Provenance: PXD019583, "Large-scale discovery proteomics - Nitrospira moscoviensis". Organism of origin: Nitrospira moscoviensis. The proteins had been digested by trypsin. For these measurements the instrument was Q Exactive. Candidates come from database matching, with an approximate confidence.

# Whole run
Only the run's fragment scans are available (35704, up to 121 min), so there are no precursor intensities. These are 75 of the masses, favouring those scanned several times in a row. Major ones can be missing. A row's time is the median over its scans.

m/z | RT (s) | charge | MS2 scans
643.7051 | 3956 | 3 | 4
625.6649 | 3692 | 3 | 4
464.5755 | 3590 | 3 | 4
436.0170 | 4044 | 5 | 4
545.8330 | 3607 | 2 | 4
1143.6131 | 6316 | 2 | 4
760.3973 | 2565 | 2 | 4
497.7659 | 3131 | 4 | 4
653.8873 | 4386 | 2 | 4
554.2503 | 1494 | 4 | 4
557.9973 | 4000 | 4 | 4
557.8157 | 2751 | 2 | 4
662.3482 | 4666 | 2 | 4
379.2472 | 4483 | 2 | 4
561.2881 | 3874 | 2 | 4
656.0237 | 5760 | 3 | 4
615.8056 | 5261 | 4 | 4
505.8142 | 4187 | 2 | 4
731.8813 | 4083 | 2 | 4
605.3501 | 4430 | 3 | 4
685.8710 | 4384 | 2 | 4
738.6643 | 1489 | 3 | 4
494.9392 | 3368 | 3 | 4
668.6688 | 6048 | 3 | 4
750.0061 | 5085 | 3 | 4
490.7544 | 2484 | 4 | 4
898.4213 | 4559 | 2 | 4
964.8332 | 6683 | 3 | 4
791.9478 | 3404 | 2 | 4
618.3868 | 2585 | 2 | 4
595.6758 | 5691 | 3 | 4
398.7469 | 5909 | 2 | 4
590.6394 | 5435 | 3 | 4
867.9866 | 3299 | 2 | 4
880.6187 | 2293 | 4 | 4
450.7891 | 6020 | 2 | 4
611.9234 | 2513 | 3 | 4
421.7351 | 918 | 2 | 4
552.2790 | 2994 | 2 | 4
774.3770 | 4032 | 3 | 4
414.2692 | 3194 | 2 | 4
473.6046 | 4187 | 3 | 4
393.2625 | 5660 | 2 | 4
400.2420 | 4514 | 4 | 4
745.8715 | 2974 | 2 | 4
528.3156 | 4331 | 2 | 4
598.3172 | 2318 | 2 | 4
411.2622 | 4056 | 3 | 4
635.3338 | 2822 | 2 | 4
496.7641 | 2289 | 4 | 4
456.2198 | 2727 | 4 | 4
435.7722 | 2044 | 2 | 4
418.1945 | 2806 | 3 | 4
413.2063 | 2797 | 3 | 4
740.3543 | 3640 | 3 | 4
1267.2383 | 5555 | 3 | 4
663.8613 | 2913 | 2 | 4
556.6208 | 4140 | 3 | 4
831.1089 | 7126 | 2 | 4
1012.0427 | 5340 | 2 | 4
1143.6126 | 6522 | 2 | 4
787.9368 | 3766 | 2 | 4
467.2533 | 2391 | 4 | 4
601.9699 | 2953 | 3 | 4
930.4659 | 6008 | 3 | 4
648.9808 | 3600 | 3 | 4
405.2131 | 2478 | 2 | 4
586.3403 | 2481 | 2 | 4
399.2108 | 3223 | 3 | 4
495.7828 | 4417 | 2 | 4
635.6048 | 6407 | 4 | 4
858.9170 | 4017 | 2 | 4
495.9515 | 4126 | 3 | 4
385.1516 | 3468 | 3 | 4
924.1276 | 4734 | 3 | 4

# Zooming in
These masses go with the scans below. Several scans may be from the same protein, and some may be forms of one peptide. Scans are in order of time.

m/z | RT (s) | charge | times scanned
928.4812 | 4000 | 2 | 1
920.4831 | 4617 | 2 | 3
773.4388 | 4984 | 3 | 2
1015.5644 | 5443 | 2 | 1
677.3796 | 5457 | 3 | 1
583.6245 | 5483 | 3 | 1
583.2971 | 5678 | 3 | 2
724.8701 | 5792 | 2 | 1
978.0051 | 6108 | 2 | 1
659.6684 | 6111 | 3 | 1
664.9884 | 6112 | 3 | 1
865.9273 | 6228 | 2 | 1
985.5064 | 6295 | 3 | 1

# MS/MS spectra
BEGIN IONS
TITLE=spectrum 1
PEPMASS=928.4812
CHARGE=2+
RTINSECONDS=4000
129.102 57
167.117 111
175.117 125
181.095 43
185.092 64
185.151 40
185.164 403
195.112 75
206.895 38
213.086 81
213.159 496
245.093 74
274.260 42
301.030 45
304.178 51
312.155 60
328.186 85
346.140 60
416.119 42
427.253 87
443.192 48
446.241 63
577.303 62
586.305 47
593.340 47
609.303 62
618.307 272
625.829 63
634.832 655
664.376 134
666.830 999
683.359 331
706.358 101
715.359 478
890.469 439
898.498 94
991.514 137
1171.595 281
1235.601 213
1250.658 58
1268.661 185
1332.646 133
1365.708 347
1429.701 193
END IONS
Candidate peptides:
#1 VLVDPPPM[Oxidation]TPEAGTFIR 99%
Protein: Metallo-beta-lactamase domain-containing protein (NITMOv2_1319, A0A0K2GAX6)
Fragment ions: 167.117 (int(PP-CO)), 175.117 (y1), 185.092 (int(DP-CO)), 185.164 (a2), 195.112 (int(PP)), 213.086 (int(DP)), 213.159 (b2), 245.093 (int(PM[Oxidation])), 312.155 (int(VDP)), 328.186 (int(LVD)), 346.140 (int(PM[Oxidation]T)), 427.253 (b4), 443.192 (int(PPM[Oxidation]T)), 586.305 (y11-CH4SO^2), 593.340 (y5), 609.303 (y11-H2O^2), 618.307 (y11^2), 634.832 (y12-CH4SO^2), 664.376 (y6), 666.830 (y12^2), 683.359 (y13-CH4SO^2), 706.358 (y13-H2O^2), 715.359 (y13^2), 890.469 (y8), 991.514 (y9), 1235.601 (y11), 1268.661 (y12-CH4SO), 1332.646 (y12), 1365.708 (y13-CH4SO), 1429.701 (y13)

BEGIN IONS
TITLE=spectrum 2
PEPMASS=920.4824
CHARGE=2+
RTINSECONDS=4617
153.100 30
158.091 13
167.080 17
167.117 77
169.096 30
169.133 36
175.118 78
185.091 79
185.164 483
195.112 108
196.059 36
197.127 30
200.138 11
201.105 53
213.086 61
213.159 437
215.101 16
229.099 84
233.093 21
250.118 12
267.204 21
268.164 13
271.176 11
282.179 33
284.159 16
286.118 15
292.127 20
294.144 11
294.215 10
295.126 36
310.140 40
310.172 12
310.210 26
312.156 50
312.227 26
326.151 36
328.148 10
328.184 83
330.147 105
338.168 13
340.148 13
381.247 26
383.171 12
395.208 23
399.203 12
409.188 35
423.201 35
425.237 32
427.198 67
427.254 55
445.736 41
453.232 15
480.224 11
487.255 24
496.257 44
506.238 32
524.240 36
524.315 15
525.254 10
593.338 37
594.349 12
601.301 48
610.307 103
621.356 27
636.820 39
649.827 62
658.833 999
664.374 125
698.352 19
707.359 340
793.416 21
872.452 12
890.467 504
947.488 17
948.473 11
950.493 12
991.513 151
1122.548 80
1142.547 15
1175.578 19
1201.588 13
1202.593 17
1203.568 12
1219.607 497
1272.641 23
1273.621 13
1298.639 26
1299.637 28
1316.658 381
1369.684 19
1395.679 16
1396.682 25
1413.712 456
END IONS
Compared with scan 1, the neutral mass is about 16.00 Da lighter. Shared peaks include that scan's b2, b4, y1, y5, y6, y8 and y9. Shifted by that mass, divided by the ion's charge: that scan's y11 to 1219.607, y11^2 to 610.307, y12 to 1316.658, y12^2 to 658.833, y13 to 1413.712.
Candidate peptides:
#1 VLVDPPPMTPEAGTFIR 99%
Protein: Metallo-beta-lactamase domain-containing protein (NITMOv2_1319, A0A0K2GAX6)
Fragment ions: 158.091 (y1-NH3), 167.117 (int(PP-CO)), 175.118 (y1), 185.091 (int(DP-CO)), 185.164 (a2), 195.112 (int(PP)), 201.105 (int(PM-CO)), 213.086 (int(DP)), 213.159 (b2), 215.101 (int(VD)), 229.099 (int(PM)), 233.093 (int(MT)), 271.176 (y2-NH3), 294.215 (b3-H2O), 310.140 (int(DPP)), 312.156 (int(VDP)), 312.227 (b3), 326.151 (int(PPM)), 328.148 (int(TPE)), 328.184 (int(LVD)), 330.147 (int(PMT)), 423.201 (int(PPPM)), 425.237 (int(LVDP)), 427.198 (int(PPMT)), 427.254 (b4), 445.736 (y8^2), 487.255 (y9-H2O^2), 496.257 (y9^2), 593.338 (y5), 601.301 (y11-H2O^2), 610.307 (y11^2), 621.356 (b6), 649.827 (y12-H2O^2), 658.833 (y12^2), 664.374 (y6), 698.352 (y13-H2O^2), 707.359 (y13^2), 793.416 (y7), 872.452 (y8-H2O), 890.467 (y8), 950.493 (b9), 991.513 (y9), 1122.548 (y10), 1201.588 (y11-H2O), 1202.593 (y11-H2O 13C), 1219.607 (y11), 1298.639 (y12-H2O), 1299.637 (y12-NH3), 1316.658 (y12), 1396.682 (y13-NH3), 1413.712 (y13)

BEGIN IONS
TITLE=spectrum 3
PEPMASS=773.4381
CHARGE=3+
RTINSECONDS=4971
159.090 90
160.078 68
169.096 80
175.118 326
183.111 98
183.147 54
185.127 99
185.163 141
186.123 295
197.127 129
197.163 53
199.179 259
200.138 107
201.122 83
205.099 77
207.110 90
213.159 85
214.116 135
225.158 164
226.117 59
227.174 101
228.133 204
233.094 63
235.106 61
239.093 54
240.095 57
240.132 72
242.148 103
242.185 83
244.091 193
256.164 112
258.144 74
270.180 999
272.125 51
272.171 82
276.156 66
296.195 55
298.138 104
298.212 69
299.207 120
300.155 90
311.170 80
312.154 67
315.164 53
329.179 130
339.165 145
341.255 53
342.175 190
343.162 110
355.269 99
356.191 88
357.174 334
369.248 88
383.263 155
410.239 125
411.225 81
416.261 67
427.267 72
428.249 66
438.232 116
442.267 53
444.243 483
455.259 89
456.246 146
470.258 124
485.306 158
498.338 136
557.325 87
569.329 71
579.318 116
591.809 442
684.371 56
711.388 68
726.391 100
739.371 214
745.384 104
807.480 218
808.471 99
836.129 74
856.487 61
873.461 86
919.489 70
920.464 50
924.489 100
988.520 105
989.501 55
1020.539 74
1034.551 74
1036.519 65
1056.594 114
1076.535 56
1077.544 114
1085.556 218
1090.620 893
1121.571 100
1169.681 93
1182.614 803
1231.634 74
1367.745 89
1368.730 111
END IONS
Candidate peptides:
#1 GVLIVGDALIGKPPGSVGMLPAEK 90%
Protein: Metallo-beta-lactamase domain-containing protein (NITMOv2_1319, A0A0K2GAX6)
Fragment ions: 214.116 (y4-NH3^2), 242.185 (a3), 244.091 (int(GDA)), 258.144 (y2-H2O), 270.180 (b3), 272.125 (int(VGD)), 276.156 (y2), 298.138 (int(PAE)), 298.212 (int(ALI)), 299.207 (int(IGK)), 300.155 (int(DAL)), 329.179 (y3-H2O), 339.165 (int(PPGS)), 343.162 (int(VGDA)), 355.269 (a4), 357.174 (int(GDAL)), 383.263 (b4), 438.232 (int(PPGSV)), 444.243 (y4), 557.325 (y5), 591.809 (y12^2), 684.371 (y14^2), 745.384 (y7), 807.480 (b18-NH3^2), 988.520 (y10), 1085.556 (y11), 1182.614 (y12), 1367.745 (y14)

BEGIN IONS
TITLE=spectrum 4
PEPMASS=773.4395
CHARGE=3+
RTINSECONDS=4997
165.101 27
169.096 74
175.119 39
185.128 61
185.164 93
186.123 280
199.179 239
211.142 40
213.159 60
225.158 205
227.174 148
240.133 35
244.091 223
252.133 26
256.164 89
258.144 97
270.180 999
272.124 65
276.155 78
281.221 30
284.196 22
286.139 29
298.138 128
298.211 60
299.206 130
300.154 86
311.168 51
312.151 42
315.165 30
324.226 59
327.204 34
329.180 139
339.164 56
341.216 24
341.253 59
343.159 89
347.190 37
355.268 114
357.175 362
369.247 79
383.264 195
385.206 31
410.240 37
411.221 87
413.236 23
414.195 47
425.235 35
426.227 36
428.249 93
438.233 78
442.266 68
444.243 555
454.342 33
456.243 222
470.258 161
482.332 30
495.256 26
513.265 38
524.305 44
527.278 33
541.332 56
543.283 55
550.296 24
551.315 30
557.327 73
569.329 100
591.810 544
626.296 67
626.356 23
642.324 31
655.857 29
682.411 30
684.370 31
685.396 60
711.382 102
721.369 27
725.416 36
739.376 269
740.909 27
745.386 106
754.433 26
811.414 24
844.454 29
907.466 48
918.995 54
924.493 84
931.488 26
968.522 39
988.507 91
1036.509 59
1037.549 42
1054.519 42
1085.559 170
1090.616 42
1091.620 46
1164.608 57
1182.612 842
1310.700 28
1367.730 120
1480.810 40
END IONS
The same precursor as scan 3 and at about the same time. Shared peaks include scan 3's y5, y7, y10, y11, y12, y12^2, y14 and y14^2.
Candidate peptides:
#1 GVLIVGDALIGKPPGSVGMLPAEK 99%
Protein: Metallo-beta-lactamase domain-containing protein (NITMOv2_1319, A0A0K2GAX6)
Fragment ions: 169.096 (int(PA)), 185.128 (int(AL)), 185.164 (int(VL-CO)), 186.123 (int(GK)), 199.179 (int(LI-CO)), 211.142 (int(LP)), 213.159 (int(VL)), 227.174 (int(LI)), 244.091 (int(GDA)), 252.133 (int(PPG)), 258.144 (y2-H2O), 270.180 (b3), 272.124 (int(VGD)), 276.155 (y2), 284.196 (int(LIG)), 298.138 (int(PAE)), 298.211 (int(ALI)), 299.206 (int(IGK)), 300.154 (int(DAL)), 329.180 (y3-H2O), 339.164 (int(PPGS)), 343.159 (int(VGDA)), 347.190 (y3), 355.268 (a4), 357.175 (int(GDAL)), 383.264 (b4), 385.206 (int(IVGD)), 411.221 (int(LPAE)), 413.236 (int(DALI)), 438.233 (int(PPGSV)), 444.243 (y4), 482.332 (b5), 495.256 (int(PPGSVG)), 543.283 (y11^2), 557.327 (y5), 591.810 (y12^2), 655.857 (y13^2), 684.370 (y14^2), 725.416 (b8), 740.909 (y15^2), 745.386 (y7), 754.433 (y23^3), 844.454 (y8), 918.995 (y19^2), 931.488 (y9), 968.522 (y20^2), 988.507 (y10), 1085.559 (y11), 1164.608 (y12-H2O), 1182.612 (y12), 1310.700 (y13), 1367.730 (y14), 1480.810 (y15)

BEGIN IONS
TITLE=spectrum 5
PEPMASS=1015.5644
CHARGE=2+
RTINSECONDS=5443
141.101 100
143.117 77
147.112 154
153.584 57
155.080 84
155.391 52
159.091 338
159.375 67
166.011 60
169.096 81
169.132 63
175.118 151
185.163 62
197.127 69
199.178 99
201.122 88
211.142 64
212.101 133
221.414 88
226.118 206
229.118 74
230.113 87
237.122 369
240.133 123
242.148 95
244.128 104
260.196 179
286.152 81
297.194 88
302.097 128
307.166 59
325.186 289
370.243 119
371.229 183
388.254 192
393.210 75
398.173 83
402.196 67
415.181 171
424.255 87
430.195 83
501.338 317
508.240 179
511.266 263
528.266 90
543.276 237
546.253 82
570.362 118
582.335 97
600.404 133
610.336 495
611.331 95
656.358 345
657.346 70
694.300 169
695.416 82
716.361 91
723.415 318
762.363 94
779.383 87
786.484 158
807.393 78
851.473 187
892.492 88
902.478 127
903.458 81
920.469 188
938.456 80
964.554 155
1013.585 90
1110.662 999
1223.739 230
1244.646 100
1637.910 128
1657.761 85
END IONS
Candidate peptides:
#1 TYKDGELLPGGIWVIQLK 99%
Protein: Metallo-beta-lactamase domain-containing protein (NITMOv2_1319, A0A0K2GAX6)
Fragment ions: 147.112 (y1), 159.091 (immonium W), 212.101 (int(PGG)), 237.122 (a2), 260.196 (y2), 302.097 (int(DGE)), 325.186 (int(LPGG)), 370.243 (y3-H2O), 371.229 (y3-NH3), 388.254 (y3), 393.210 (b3), 415.181 (int(DGEL)), 430.195 (int(KDGE)), 501.338 (y4), 508.240 (b4), 511.266 (int(PGGIW)), 600.404 (y5), 610.336 (int(PGGIWV)), 694.300 (b6), 786.484 (y6), 807.393 (b7), 920.469 (b8), 1110.662 (y10), 1223.739 (y11), 1244.646 (b12), 1637.910 (y15)

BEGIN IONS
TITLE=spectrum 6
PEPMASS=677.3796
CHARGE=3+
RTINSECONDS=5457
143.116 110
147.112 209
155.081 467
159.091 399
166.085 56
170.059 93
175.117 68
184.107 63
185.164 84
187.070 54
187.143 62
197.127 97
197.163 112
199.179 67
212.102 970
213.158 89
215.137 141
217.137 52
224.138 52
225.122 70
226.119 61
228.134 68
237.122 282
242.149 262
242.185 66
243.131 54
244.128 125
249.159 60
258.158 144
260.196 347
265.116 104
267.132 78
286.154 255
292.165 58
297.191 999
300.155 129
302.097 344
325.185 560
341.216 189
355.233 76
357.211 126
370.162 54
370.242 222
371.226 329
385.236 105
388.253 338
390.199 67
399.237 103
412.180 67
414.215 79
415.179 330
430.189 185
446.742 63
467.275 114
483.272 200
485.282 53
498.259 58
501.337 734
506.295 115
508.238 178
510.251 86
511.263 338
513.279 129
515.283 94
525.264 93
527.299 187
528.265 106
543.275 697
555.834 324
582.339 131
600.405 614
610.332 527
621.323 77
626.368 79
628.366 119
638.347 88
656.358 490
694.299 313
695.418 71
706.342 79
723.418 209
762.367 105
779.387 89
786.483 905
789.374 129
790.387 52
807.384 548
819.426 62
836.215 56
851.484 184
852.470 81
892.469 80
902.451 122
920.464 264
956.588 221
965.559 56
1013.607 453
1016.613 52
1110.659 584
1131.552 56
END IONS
The same neutral mass as scan 5, at another charge and at about the same time. Recurring here: that scan's b8, y1, y2, y3, y4, y5, y6 and y10.
Candidate peptides:
#1 TYKDGELLPGGIWVIQLK 99%
Protein: Metallo-beta-lactamase domain-containing protein (NITMOv2_1319, A0A0K2GAX6)
Fragment ions: 147.112 (y1), 159.091 (immonium W), 212.102 (int(PGG)), 228.134 (int(GGI)), 237.122 (a2), 242.185 (y2-H2O), 260.196 (y2), 265.116 (b2), 300.155 (int(GEL)), 302.097 (int(DGE)), 325.185 (int(LPGG)), 341.216 (int(VIQ)), 355.233 (int(IQL)), 370.242 (y3-H2O), 371.226 (y3-NH3), 385.236 (y6-NH3^2), 388.253 (y3), 399.237 (int(IWV)), 415.179 (int(DGEL)), 430.189 (int(KDGE)), 501.337 (y4), 508.238 (b4), 511.263 (int(PGGIW)), 555.834 (y10^2), 600.405 (y5), 610.332 (int(PGGIWV)), 694.299 (b6), 779.387 (a7), 786.483 (y6), 789.374 (b7-H2O), 807.384 (b7), 892.469 (a8), 902.451 (b8-H2O), 920.464 (b8), 956.588 (y8), 1013.607 (y9), 1110.659 (y10), 1131.552 (b11)

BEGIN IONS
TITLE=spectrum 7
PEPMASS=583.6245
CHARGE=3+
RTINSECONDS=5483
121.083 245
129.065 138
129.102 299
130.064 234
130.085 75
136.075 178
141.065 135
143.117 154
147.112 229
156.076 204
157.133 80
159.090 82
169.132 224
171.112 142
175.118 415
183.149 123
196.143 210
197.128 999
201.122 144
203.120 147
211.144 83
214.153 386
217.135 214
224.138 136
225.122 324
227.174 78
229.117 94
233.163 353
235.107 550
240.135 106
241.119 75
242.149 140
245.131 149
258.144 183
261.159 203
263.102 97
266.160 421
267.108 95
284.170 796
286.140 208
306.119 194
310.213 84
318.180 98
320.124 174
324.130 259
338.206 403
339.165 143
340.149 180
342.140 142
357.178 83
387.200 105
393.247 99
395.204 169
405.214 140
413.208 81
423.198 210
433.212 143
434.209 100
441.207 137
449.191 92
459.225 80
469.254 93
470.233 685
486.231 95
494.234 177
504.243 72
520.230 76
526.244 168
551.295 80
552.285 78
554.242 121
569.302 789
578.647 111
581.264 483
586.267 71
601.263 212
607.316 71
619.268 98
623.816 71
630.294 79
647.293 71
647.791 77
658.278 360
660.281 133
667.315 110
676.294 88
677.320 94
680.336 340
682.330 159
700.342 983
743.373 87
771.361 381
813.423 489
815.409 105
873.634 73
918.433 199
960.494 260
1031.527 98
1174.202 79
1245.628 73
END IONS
Candidate peptides:
#1 QLDFN[Deamidated]GLFLMVGEHK 98%
Protein: Metallo-beta-lactamase domain-containing protein (NITMOv2_1319, A0A0K2GAX6)
Fragment ions: 129.102 (y1-H2O), 130.085 (y1-NH3), 147.112 (y1), 214.153 (a2), 224.138 (b2-H2O), 225.122 (b2-NH3), 242.149 (b2), 266.160 (y2-H2O), 284.170 (y2), 286.140 (int(N[Deamidated]GL)), 306.119 (int(GEH-H2O)), 318.180 (int(GLF)), 320.124 (int(FN[Deamidated]G)), 324.130 (int(GEH)), 339.165 (b3-H2O), 340.149 (b3-NH3), 357.178 (b3), 395.204 (y3-H2O), 413.208 (y3), 423.198 (int(VGEH)), 470.233 (y4), 486.231 (b4-H2O), 504.243 (b4), 551.295 (y5-H2O), 569.302 (y5), 601.263 (b5-H2O), 619.268 (b5), 658.278 (b6-H2O), 676.294 (b6), 682.330 (y6-H2O), 700.342 (y6), 771.361 (b7-H2O), 813.423 (y7), 918.433 (b8-H2O), 960.494 (y8), 1031.527 (b9-H2O), 1245.628 (y11)

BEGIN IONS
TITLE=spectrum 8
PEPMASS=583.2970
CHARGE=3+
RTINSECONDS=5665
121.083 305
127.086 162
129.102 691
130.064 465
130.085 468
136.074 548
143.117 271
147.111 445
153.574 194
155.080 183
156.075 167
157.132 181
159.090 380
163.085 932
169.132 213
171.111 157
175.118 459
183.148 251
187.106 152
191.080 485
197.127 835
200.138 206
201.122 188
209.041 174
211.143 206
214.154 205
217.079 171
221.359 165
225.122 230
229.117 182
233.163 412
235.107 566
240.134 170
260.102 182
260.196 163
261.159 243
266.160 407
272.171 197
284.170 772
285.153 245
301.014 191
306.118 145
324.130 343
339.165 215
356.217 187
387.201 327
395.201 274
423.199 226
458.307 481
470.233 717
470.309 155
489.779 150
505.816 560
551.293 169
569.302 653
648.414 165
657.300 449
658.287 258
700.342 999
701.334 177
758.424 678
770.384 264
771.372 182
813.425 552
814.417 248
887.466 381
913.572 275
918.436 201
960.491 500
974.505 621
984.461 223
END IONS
Relative to scan 7, this peptide measures about 0.98 Da lighter. Shared peaks include scan 7's y1, y2, y4, y5, y6, y7 and y8.
Candidate peptides:
#1 QLDFNGLFLMVGEHK 99%
Protein: Metallo-beta-lactamase domain-containing protein (NITMOv2_1319, A0A0K2GAX6)
Fragment ions: 129.102 (y1-H2O), 130.085 (y1-NH3), 147.111 (y1), 214.154 (a2), 225.122 (b2-NH3), 266.160 (y2-H2O), 284.170 (y2), 285.153 (y5^2), 306.118 (int(GEH-H2O)), 324.130 (int(GEH)), 339.165 (b3-H2O), 395.201 (y3-H2O), 423.199 (int(VGEH)), 470.233 (y4), 551.293 (y5-H2O), 569.302 (y5), 657.300 (b6-H2O), 700.342 (y6), 770.384 (b7-H2O), 813.425 (y7), 918.436 (b8-NH3), 960.491 (y8)

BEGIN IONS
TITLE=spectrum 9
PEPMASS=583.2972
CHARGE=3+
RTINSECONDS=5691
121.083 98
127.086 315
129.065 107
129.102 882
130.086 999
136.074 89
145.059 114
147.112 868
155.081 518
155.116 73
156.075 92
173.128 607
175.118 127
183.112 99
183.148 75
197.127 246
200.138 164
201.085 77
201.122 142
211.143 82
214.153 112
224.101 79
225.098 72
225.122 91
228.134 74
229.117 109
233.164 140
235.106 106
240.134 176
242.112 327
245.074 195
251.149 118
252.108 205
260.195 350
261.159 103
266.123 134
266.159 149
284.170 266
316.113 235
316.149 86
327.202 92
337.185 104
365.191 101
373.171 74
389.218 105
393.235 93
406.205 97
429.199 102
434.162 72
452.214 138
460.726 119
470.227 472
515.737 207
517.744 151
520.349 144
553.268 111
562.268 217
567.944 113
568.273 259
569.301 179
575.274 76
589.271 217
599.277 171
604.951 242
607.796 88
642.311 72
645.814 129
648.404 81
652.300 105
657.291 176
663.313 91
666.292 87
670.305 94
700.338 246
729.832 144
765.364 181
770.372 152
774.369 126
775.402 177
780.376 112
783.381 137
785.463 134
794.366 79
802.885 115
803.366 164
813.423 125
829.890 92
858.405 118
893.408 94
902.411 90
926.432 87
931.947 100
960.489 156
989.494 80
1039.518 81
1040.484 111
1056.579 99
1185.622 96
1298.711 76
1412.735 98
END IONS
Same precursor as scan 8 and at about the same time. Shared peaks include scan 8's y1, y2, y4, y5, y6, y7 and y8.
Candidate peptides:
#1 QLDFNGLFLMVGEHK 99%
Protein: Metallo-beta-lactamase domain-containing protein (NITMOv2_1319, A0A0K2GAX6)
Fragment ions: 129.102 (y1-H2O), 130.086 (y1-NH3), 147.112 (y1), 214.153 (a2), 225.122 (b2-NH3), 266.159 (y2-H2O), 284.170 (y2), 434.162 (int(DFNG)), 470.227 (y4), 569.301 (y5), 657.291 (b6-H2O), 700.338 (y6), 770.372 (b7-H2O), 813.423 (y7), 960.489 (y8)

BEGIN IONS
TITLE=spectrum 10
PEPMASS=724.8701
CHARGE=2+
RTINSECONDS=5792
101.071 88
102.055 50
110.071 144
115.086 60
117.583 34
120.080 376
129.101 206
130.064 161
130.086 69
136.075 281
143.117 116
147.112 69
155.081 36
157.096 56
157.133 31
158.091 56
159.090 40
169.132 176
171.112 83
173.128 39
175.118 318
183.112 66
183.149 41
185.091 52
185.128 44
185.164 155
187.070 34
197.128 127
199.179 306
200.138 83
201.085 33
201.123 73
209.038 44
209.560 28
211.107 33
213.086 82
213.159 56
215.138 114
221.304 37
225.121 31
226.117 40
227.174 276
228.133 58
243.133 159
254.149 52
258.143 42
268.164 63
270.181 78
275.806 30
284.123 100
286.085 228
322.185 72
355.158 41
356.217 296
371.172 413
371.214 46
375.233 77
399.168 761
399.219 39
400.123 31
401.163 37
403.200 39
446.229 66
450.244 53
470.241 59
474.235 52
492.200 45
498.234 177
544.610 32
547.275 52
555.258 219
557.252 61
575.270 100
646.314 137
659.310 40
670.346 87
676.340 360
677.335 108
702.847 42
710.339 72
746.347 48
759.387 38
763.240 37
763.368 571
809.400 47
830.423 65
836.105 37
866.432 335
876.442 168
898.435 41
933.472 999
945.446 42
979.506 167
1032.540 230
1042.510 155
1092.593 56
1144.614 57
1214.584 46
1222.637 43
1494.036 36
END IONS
Candidate peptides: unassigned

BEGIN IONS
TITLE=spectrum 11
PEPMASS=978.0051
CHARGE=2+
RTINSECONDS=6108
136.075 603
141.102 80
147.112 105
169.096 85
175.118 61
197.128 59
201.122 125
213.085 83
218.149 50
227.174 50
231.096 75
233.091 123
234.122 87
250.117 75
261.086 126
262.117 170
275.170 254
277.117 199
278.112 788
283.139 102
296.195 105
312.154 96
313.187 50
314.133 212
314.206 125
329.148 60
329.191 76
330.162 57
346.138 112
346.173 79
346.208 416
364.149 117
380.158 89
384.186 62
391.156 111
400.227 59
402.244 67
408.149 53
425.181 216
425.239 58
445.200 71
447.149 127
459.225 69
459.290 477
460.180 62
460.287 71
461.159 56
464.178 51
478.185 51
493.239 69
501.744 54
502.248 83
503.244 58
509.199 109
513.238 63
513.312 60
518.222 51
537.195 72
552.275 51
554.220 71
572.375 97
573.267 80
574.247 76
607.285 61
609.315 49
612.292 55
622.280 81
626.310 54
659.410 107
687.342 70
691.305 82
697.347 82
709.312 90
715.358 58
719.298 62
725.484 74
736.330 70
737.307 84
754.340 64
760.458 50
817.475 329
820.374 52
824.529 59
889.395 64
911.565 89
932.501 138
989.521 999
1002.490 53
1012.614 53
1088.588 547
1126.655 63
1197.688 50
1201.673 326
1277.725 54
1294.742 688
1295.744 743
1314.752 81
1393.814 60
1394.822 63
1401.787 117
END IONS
Candidate peptides:
#1 YNFESLLVGDGTSILAGAK 99%
Protein: Metallo-beta-lactamase domain-containing protein (NITMOv2_1319, A0A0K2GAX6)
Fragment ions: 136.075 (immonium Y), 147.112 (y1), 201.122 (y2-NH3), 218.149 (y2), 227.174 (int(LL)), 234.122 (int(NF-CO)), 250.117 (a2), 261.086 (b2-NH3), 262.117 (int(NF)), 275.170 (y3), 277.117 (int(FE)), 278.112 (b2), 296.195 (int(SLL-H2O)), 312.154 (int(ESL-H2O)), 313.187 (int(LAGA)), 314.206 (int(SLL)), 330.162 (int(ESL)), 346.138 (int(FES-H2O)), 346.208 (y4), 364.149 (int(FES)), 425.181 (b3), 459.290 (y5), 537.195 (b4-NH3), 554.220 (b4), 572.375 (y6), 659.410 (y7), 736.330 (b6-H2O), 737.307 (b6-NH3), 754.340 (b6), 760.458 (y8), 817.475 (y9), 932.501 (y10), 989.521 (y11), 1088.588 (y12), 1201.673 (y13), 1314.752 (y14), 1401.787 (y15)

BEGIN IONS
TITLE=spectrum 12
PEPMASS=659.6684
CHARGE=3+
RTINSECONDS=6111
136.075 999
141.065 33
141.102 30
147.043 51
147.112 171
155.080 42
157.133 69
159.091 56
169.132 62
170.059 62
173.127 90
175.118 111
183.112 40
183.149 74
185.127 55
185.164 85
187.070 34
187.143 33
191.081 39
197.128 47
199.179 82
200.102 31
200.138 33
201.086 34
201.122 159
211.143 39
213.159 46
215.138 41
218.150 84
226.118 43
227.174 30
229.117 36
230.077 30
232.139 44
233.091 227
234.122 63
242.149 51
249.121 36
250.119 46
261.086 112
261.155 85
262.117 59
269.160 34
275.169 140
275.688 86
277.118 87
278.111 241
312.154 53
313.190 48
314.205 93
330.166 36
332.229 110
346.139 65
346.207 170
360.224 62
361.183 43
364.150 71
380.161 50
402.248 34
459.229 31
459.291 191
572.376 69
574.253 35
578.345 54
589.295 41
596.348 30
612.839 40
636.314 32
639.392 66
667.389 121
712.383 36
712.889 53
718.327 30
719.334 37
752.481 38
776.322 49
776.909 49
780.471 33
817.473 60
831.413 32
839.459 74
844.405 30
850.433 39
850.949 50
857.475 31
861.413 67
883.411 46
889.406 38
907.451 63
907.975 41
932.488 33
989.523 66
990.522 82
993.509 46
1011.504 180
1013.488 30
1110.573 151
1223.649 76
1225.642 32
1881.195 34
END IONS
Compared with scan 11, this peptide measures about 21.99 Da heavier. Recurring here: that scan's b2, y1, y2, y3, y4, y5, y6 and y9. Shifted by that mass: that scan's y11 to 1011.504, y12 to 1110.573, y13 to 1223.649.
Candidate peptides:
#1 YNFESLLVGDGTSILAGAK and a sodium ion in place of a proton (+21.982 Da), position not fixed by the fragments 90%
Protein: Metallo-beta-lactamase domain-containing protein (NITMOv2_1319, A0A0K2GAX6)
Fragment ions: 136.075 (immonium Y), 147.112 (y1), 157.133 (int(LA-CO)), 185.127 (int(LA)), 185.164 (int(LV-CO)), 199.179 (int(LL-CO)), 200.102 (int(AGA)), 200.138 (y2-H2O), 201.122 (y2-NH3), 213.159 (int(LV)), 218.150 (y2), 227.174 (int(LL)), 234.122 (int(NF-CO)), 242.149 (int(LAG)), 249.121 (int(FE-CO)), 250.119 (a2), 261.086 (b2-NH3), 262.117 (int(NF)), 275.169 (y3), 277.118 (int(FE)), 278.111 (b2), 312.154 (int(ESL-H2O)), 314.205 (int(SLL)), 330.166 (int(ESL)), 346.139 (int(FES-H2O)), 346.207 (y4), 364.150 (int(FES)), 459.291 (y5), 572.376 (y6), 712.383 (y15^2), 712.889 (y15^2 13C), 776.909 (y16^2), 817.473 (y9), 850.433 (y17^2), 907.451 (y18^2), 1011.504 (y11), 1110.573 (y12), 1223.649 (y13)

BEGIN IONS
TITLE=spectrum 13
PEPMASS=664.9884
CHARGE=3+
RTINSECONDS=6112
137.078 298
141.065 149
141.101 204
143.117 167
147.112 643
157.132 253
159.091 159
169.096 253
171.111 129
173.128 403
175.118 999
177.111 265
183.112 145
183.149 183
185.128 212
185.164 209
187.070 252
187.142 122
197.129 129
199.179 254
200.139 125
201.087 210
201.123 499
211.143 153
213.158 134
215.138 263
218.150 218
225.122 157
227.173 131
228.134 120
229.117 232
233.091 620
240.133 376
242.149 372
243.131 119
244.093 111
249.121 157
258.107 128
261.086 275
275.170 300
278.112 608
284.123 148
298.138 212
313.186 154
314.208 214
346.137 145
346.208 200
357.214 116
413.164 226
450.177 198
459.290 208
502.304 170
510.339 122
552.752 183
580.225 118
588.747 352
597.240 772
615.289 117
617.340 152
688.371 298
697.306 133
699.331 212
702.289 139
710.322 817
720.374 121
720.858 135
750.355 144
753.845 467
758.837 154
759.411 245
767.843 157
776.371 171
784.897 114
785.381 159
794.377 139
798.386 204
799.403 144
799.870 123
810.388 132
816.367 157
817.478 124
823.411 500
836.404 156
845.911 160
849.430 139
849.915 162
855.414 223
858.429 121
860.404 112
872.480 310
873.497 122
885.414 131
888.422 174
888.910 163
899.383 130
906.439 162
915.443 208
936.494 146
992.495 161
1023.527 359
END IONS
Relative to scan 11, this peptide measures about 37.95 Da heavier. The peaks in common include that scan's b2, y1, y2, y3, y4, y5 and y9.
Candidate peptides:
#1 YNFESLLVGDGTSILAGAK plus a calcium ion in place of two protons (+37.947 Da), site not determined 90%
Protein: Metallo-beta-lactamase domain-containing protein (NITMOv2_1319, A0A0K2GAX6)
Fragment ions: 147.112 (y1), 200.139 (y2-H2O), 201.123 (y2-NH3), 218.150 (y2), 242.149 (int(LAG)), 261.086 (b2-NH3), 275.170 (y3), 278.112 (b2), 313.186 (int(LAGA)), 314.208 (int(SLL)), 346.208 (y4), 459.290 (y5), 720.374 (y15^2), 776.371 (y16-NH3^2), 784.897 (y16^2), 817.478 (y9), 849.430 (b7-H2O), 849.915 (y17-NH3^2), 858.429 (y17^2), 906.439 (y18-H2O^2), 915.443 (y18^2), 1023.527 (b9)

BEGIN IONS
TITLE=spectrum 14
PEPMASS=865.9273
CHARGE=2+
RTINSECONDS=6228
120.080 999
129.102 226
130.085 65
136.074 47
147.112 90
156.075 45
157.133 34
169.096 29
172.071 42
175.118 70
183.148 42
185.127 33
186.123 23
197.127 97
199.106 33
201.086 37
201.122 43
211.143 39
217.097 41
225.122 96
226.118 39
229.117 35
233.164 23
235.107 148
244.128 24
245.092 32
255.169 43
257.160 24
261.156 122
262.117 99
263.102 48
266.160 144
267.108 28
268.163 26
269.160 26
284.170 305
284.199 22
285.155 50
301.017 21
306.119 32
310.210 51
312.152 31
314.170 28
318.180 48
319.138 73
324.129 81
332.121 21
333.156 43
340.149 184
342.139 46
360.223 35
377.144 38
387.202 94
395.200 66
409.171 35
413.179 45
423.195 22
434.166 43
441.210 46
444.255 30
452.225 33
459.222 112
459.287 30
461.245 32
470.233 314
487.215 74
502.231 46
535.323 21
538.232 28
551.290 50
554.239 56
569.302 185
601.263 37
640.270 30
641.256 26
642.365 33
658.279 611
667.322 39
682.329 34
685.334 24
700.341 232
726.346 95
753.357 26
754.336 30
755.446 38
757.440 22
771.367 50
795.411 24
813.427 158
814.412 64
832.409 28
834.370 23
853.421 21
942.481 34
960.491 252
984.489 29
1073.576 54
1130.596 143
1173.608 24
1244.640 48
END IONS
Relative to scan 8, the neutral mass is about 17.03 Da lighter. The peaks in common include that scan's y1, y2, y4, y5, y6, y7 and y8.
Candidate peptides:
#1 [Gln->pyro-Glu]-QLDFNGLFLMVGEHK 99%
Protein: Metallo-beta-lactamase domain-containing protein (NITMOv2_1319, A0A0K2GAX6)
Fragment ions: 120.080 (immonium F), 129.102 (y1-H2O), 130.085 (y1-NH3), 147.112 (y1), 172.071 (int(NG)), 197.127 (a2), 201.122 (int(LD-CO)), 225.122 (b2), 229.117 (int(LD)), 235.107 (int(DF-CO)), 262.117 (int(FN)), 263.102 (int(DF)), 266.160 (y2-H2O), 267.108 (int(EH)), 284.170 (y2), 285.155 (int(NGL)), 306.119 (int(GEH-H2O)), 312.152 (a3), 318.180 (int(GLF)), 319.138 (int(FNG)), 324.129 (int(GEH)), 340.149 (b3), 377.144 (int(DFN)), 395.200 (y3-H2O), 423.195 (int(VGEH)), 434.166 (int(DFNG)), 452.225 (y4-H2O), 459.222 (a4), 470.233 (y4), 487.215 (b4), 551.290 (y5-H2O), 569.302 (y5), 601.263 (b5), 640.270 (b6-H2O), 641.256 (b6-NH3), 658.279 (b6), 682.329 (y6-H2O), 700.341 (y6), 753.357 (b7-H2O), 754.336 (b7-NH3), 771.367 (b7), 795.411 (y7-H2O), 813.427 (y7), 942.481 (y8-H2O), 960.491 (y8), 1073.576 (y9), 1130.596 (y10), 1244.640 (y11)

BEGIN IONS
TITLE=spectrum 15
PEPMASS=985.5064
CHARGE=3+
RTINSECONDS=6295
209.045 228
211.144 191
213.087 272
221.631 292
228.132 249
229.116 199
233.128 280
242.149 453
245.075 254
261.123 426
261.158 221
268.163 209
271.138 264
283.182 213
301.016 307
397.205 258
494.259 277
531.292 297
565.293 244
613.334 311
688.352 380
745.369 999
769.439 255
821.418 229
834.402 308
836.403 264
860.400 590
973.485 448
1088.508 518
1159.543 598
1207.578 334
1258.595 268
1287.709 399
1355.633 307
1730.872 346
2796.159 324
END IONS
Candidate peptides:
#1 GALFAAPDPLAAEPYLVVADLDGGAQWAR 90%
Protein: ATP-dependent RNA helicase HrpB (hrpB, A0A0K2GCM0)
Fragment ions: 211.144 (int(PL)), 213.087 (int(PD)), 229.116 (int(DL)), 233.128 (int(PY-CO)), 242.149 (b3), 261.123 (int(PY)), 261.158 (int(LF)), 397.205 (int(DPLA)), 494.259 (int(PDPLA)), 531.292 (b6), 565.293 (int(PDPLAA)), 688.352 (y6), 745.369 (y7), 860.400 (y8), 973.485 (y9), 1088.508 (y10), 1159.543 (y11), 1258.595 (y12), 1730.872 (y16)

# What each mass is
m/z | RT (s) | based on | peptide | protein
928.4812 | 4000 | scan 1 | VLVDPPPM[Oxidation]TPEAGTFIR | Metallo-beta-lactamase domain-containing protein (A0A0K2GAX6)
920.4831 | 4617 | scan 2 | VLVDPPPMTPEAGTFIR | Metallo-beta-lactamase domain-containing protein (A0A0K2GAX6)
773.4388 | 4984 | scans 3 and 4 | GVLIVGDALIGKPPGSVGMLPAEK | Metallo-beta-lactamase domain-containing protein (A0A0K2GAX6)
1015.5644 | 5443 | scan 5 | TYKDGELLPGGIWVIQLK | Metallo-beta-lactamase domain-containing protein (A0A0K2GAX6)
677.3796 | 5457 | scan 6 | TYKDGELLPGGIWVIQLK | Metallo-beta-lactamase domain-containing protein (A0A0K2GAX6)
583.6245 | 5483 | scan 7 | QLDFN[Deamidated]GLFLMVGEHK | Metallo-beta-lactamase domain-containing protein (A0A0K2GAX6)
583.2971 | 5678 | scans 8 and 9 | QLDFNGLFLMVGEHK | Metallo-beta-lactamase domain-containing protein (A0A0K2GAX6)
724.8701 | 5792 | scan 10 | unlabelled | -
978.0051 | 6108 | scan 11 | YNFESLLVGDGTSILAGAK | Metallo-beta-lactamase domain-containing protein (A0A0K2GAX6)
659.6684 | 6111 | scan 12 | YNFESLLVGDGTSILAGAK + a sodium ion in place of a proton (+21.982 Da) (site open) | Metallo-beta-lactamase domain-containing protein (A0A0K2GAX6)
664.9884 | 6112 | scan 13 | YNFESLLVGDGTSILAGAK and a calcium ion in place of two protons (+37.947 Da), position not fixed by the fragments | Metallo-beta-lactamase domain-containing protein (A0A0K2GAX6)
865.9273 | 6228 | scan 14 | [Gln->pyro-Glu]-QLDFNGLFLMVGEHK | Metallo-beta-lactamase domain-containing protein (A0A0K2GAX6)
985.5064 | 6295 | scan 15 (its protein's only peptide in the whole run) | GALFAAPDPLAAEPYLVVADLDGGAQWAR | hrpB (rests on one peptide)

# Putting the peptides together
- Scans 1, 2, 3, 4, 5, 6, 7, 8, 9, 11, 12, 13 and 14: 5 peptides of Metallo-beta-lactamase domain-containing protein (NITMOv2_1319, A0A0K2GAX6). These scans cover residues 19-50, 97-114, 131-154 and 171-189 of its 198 residues.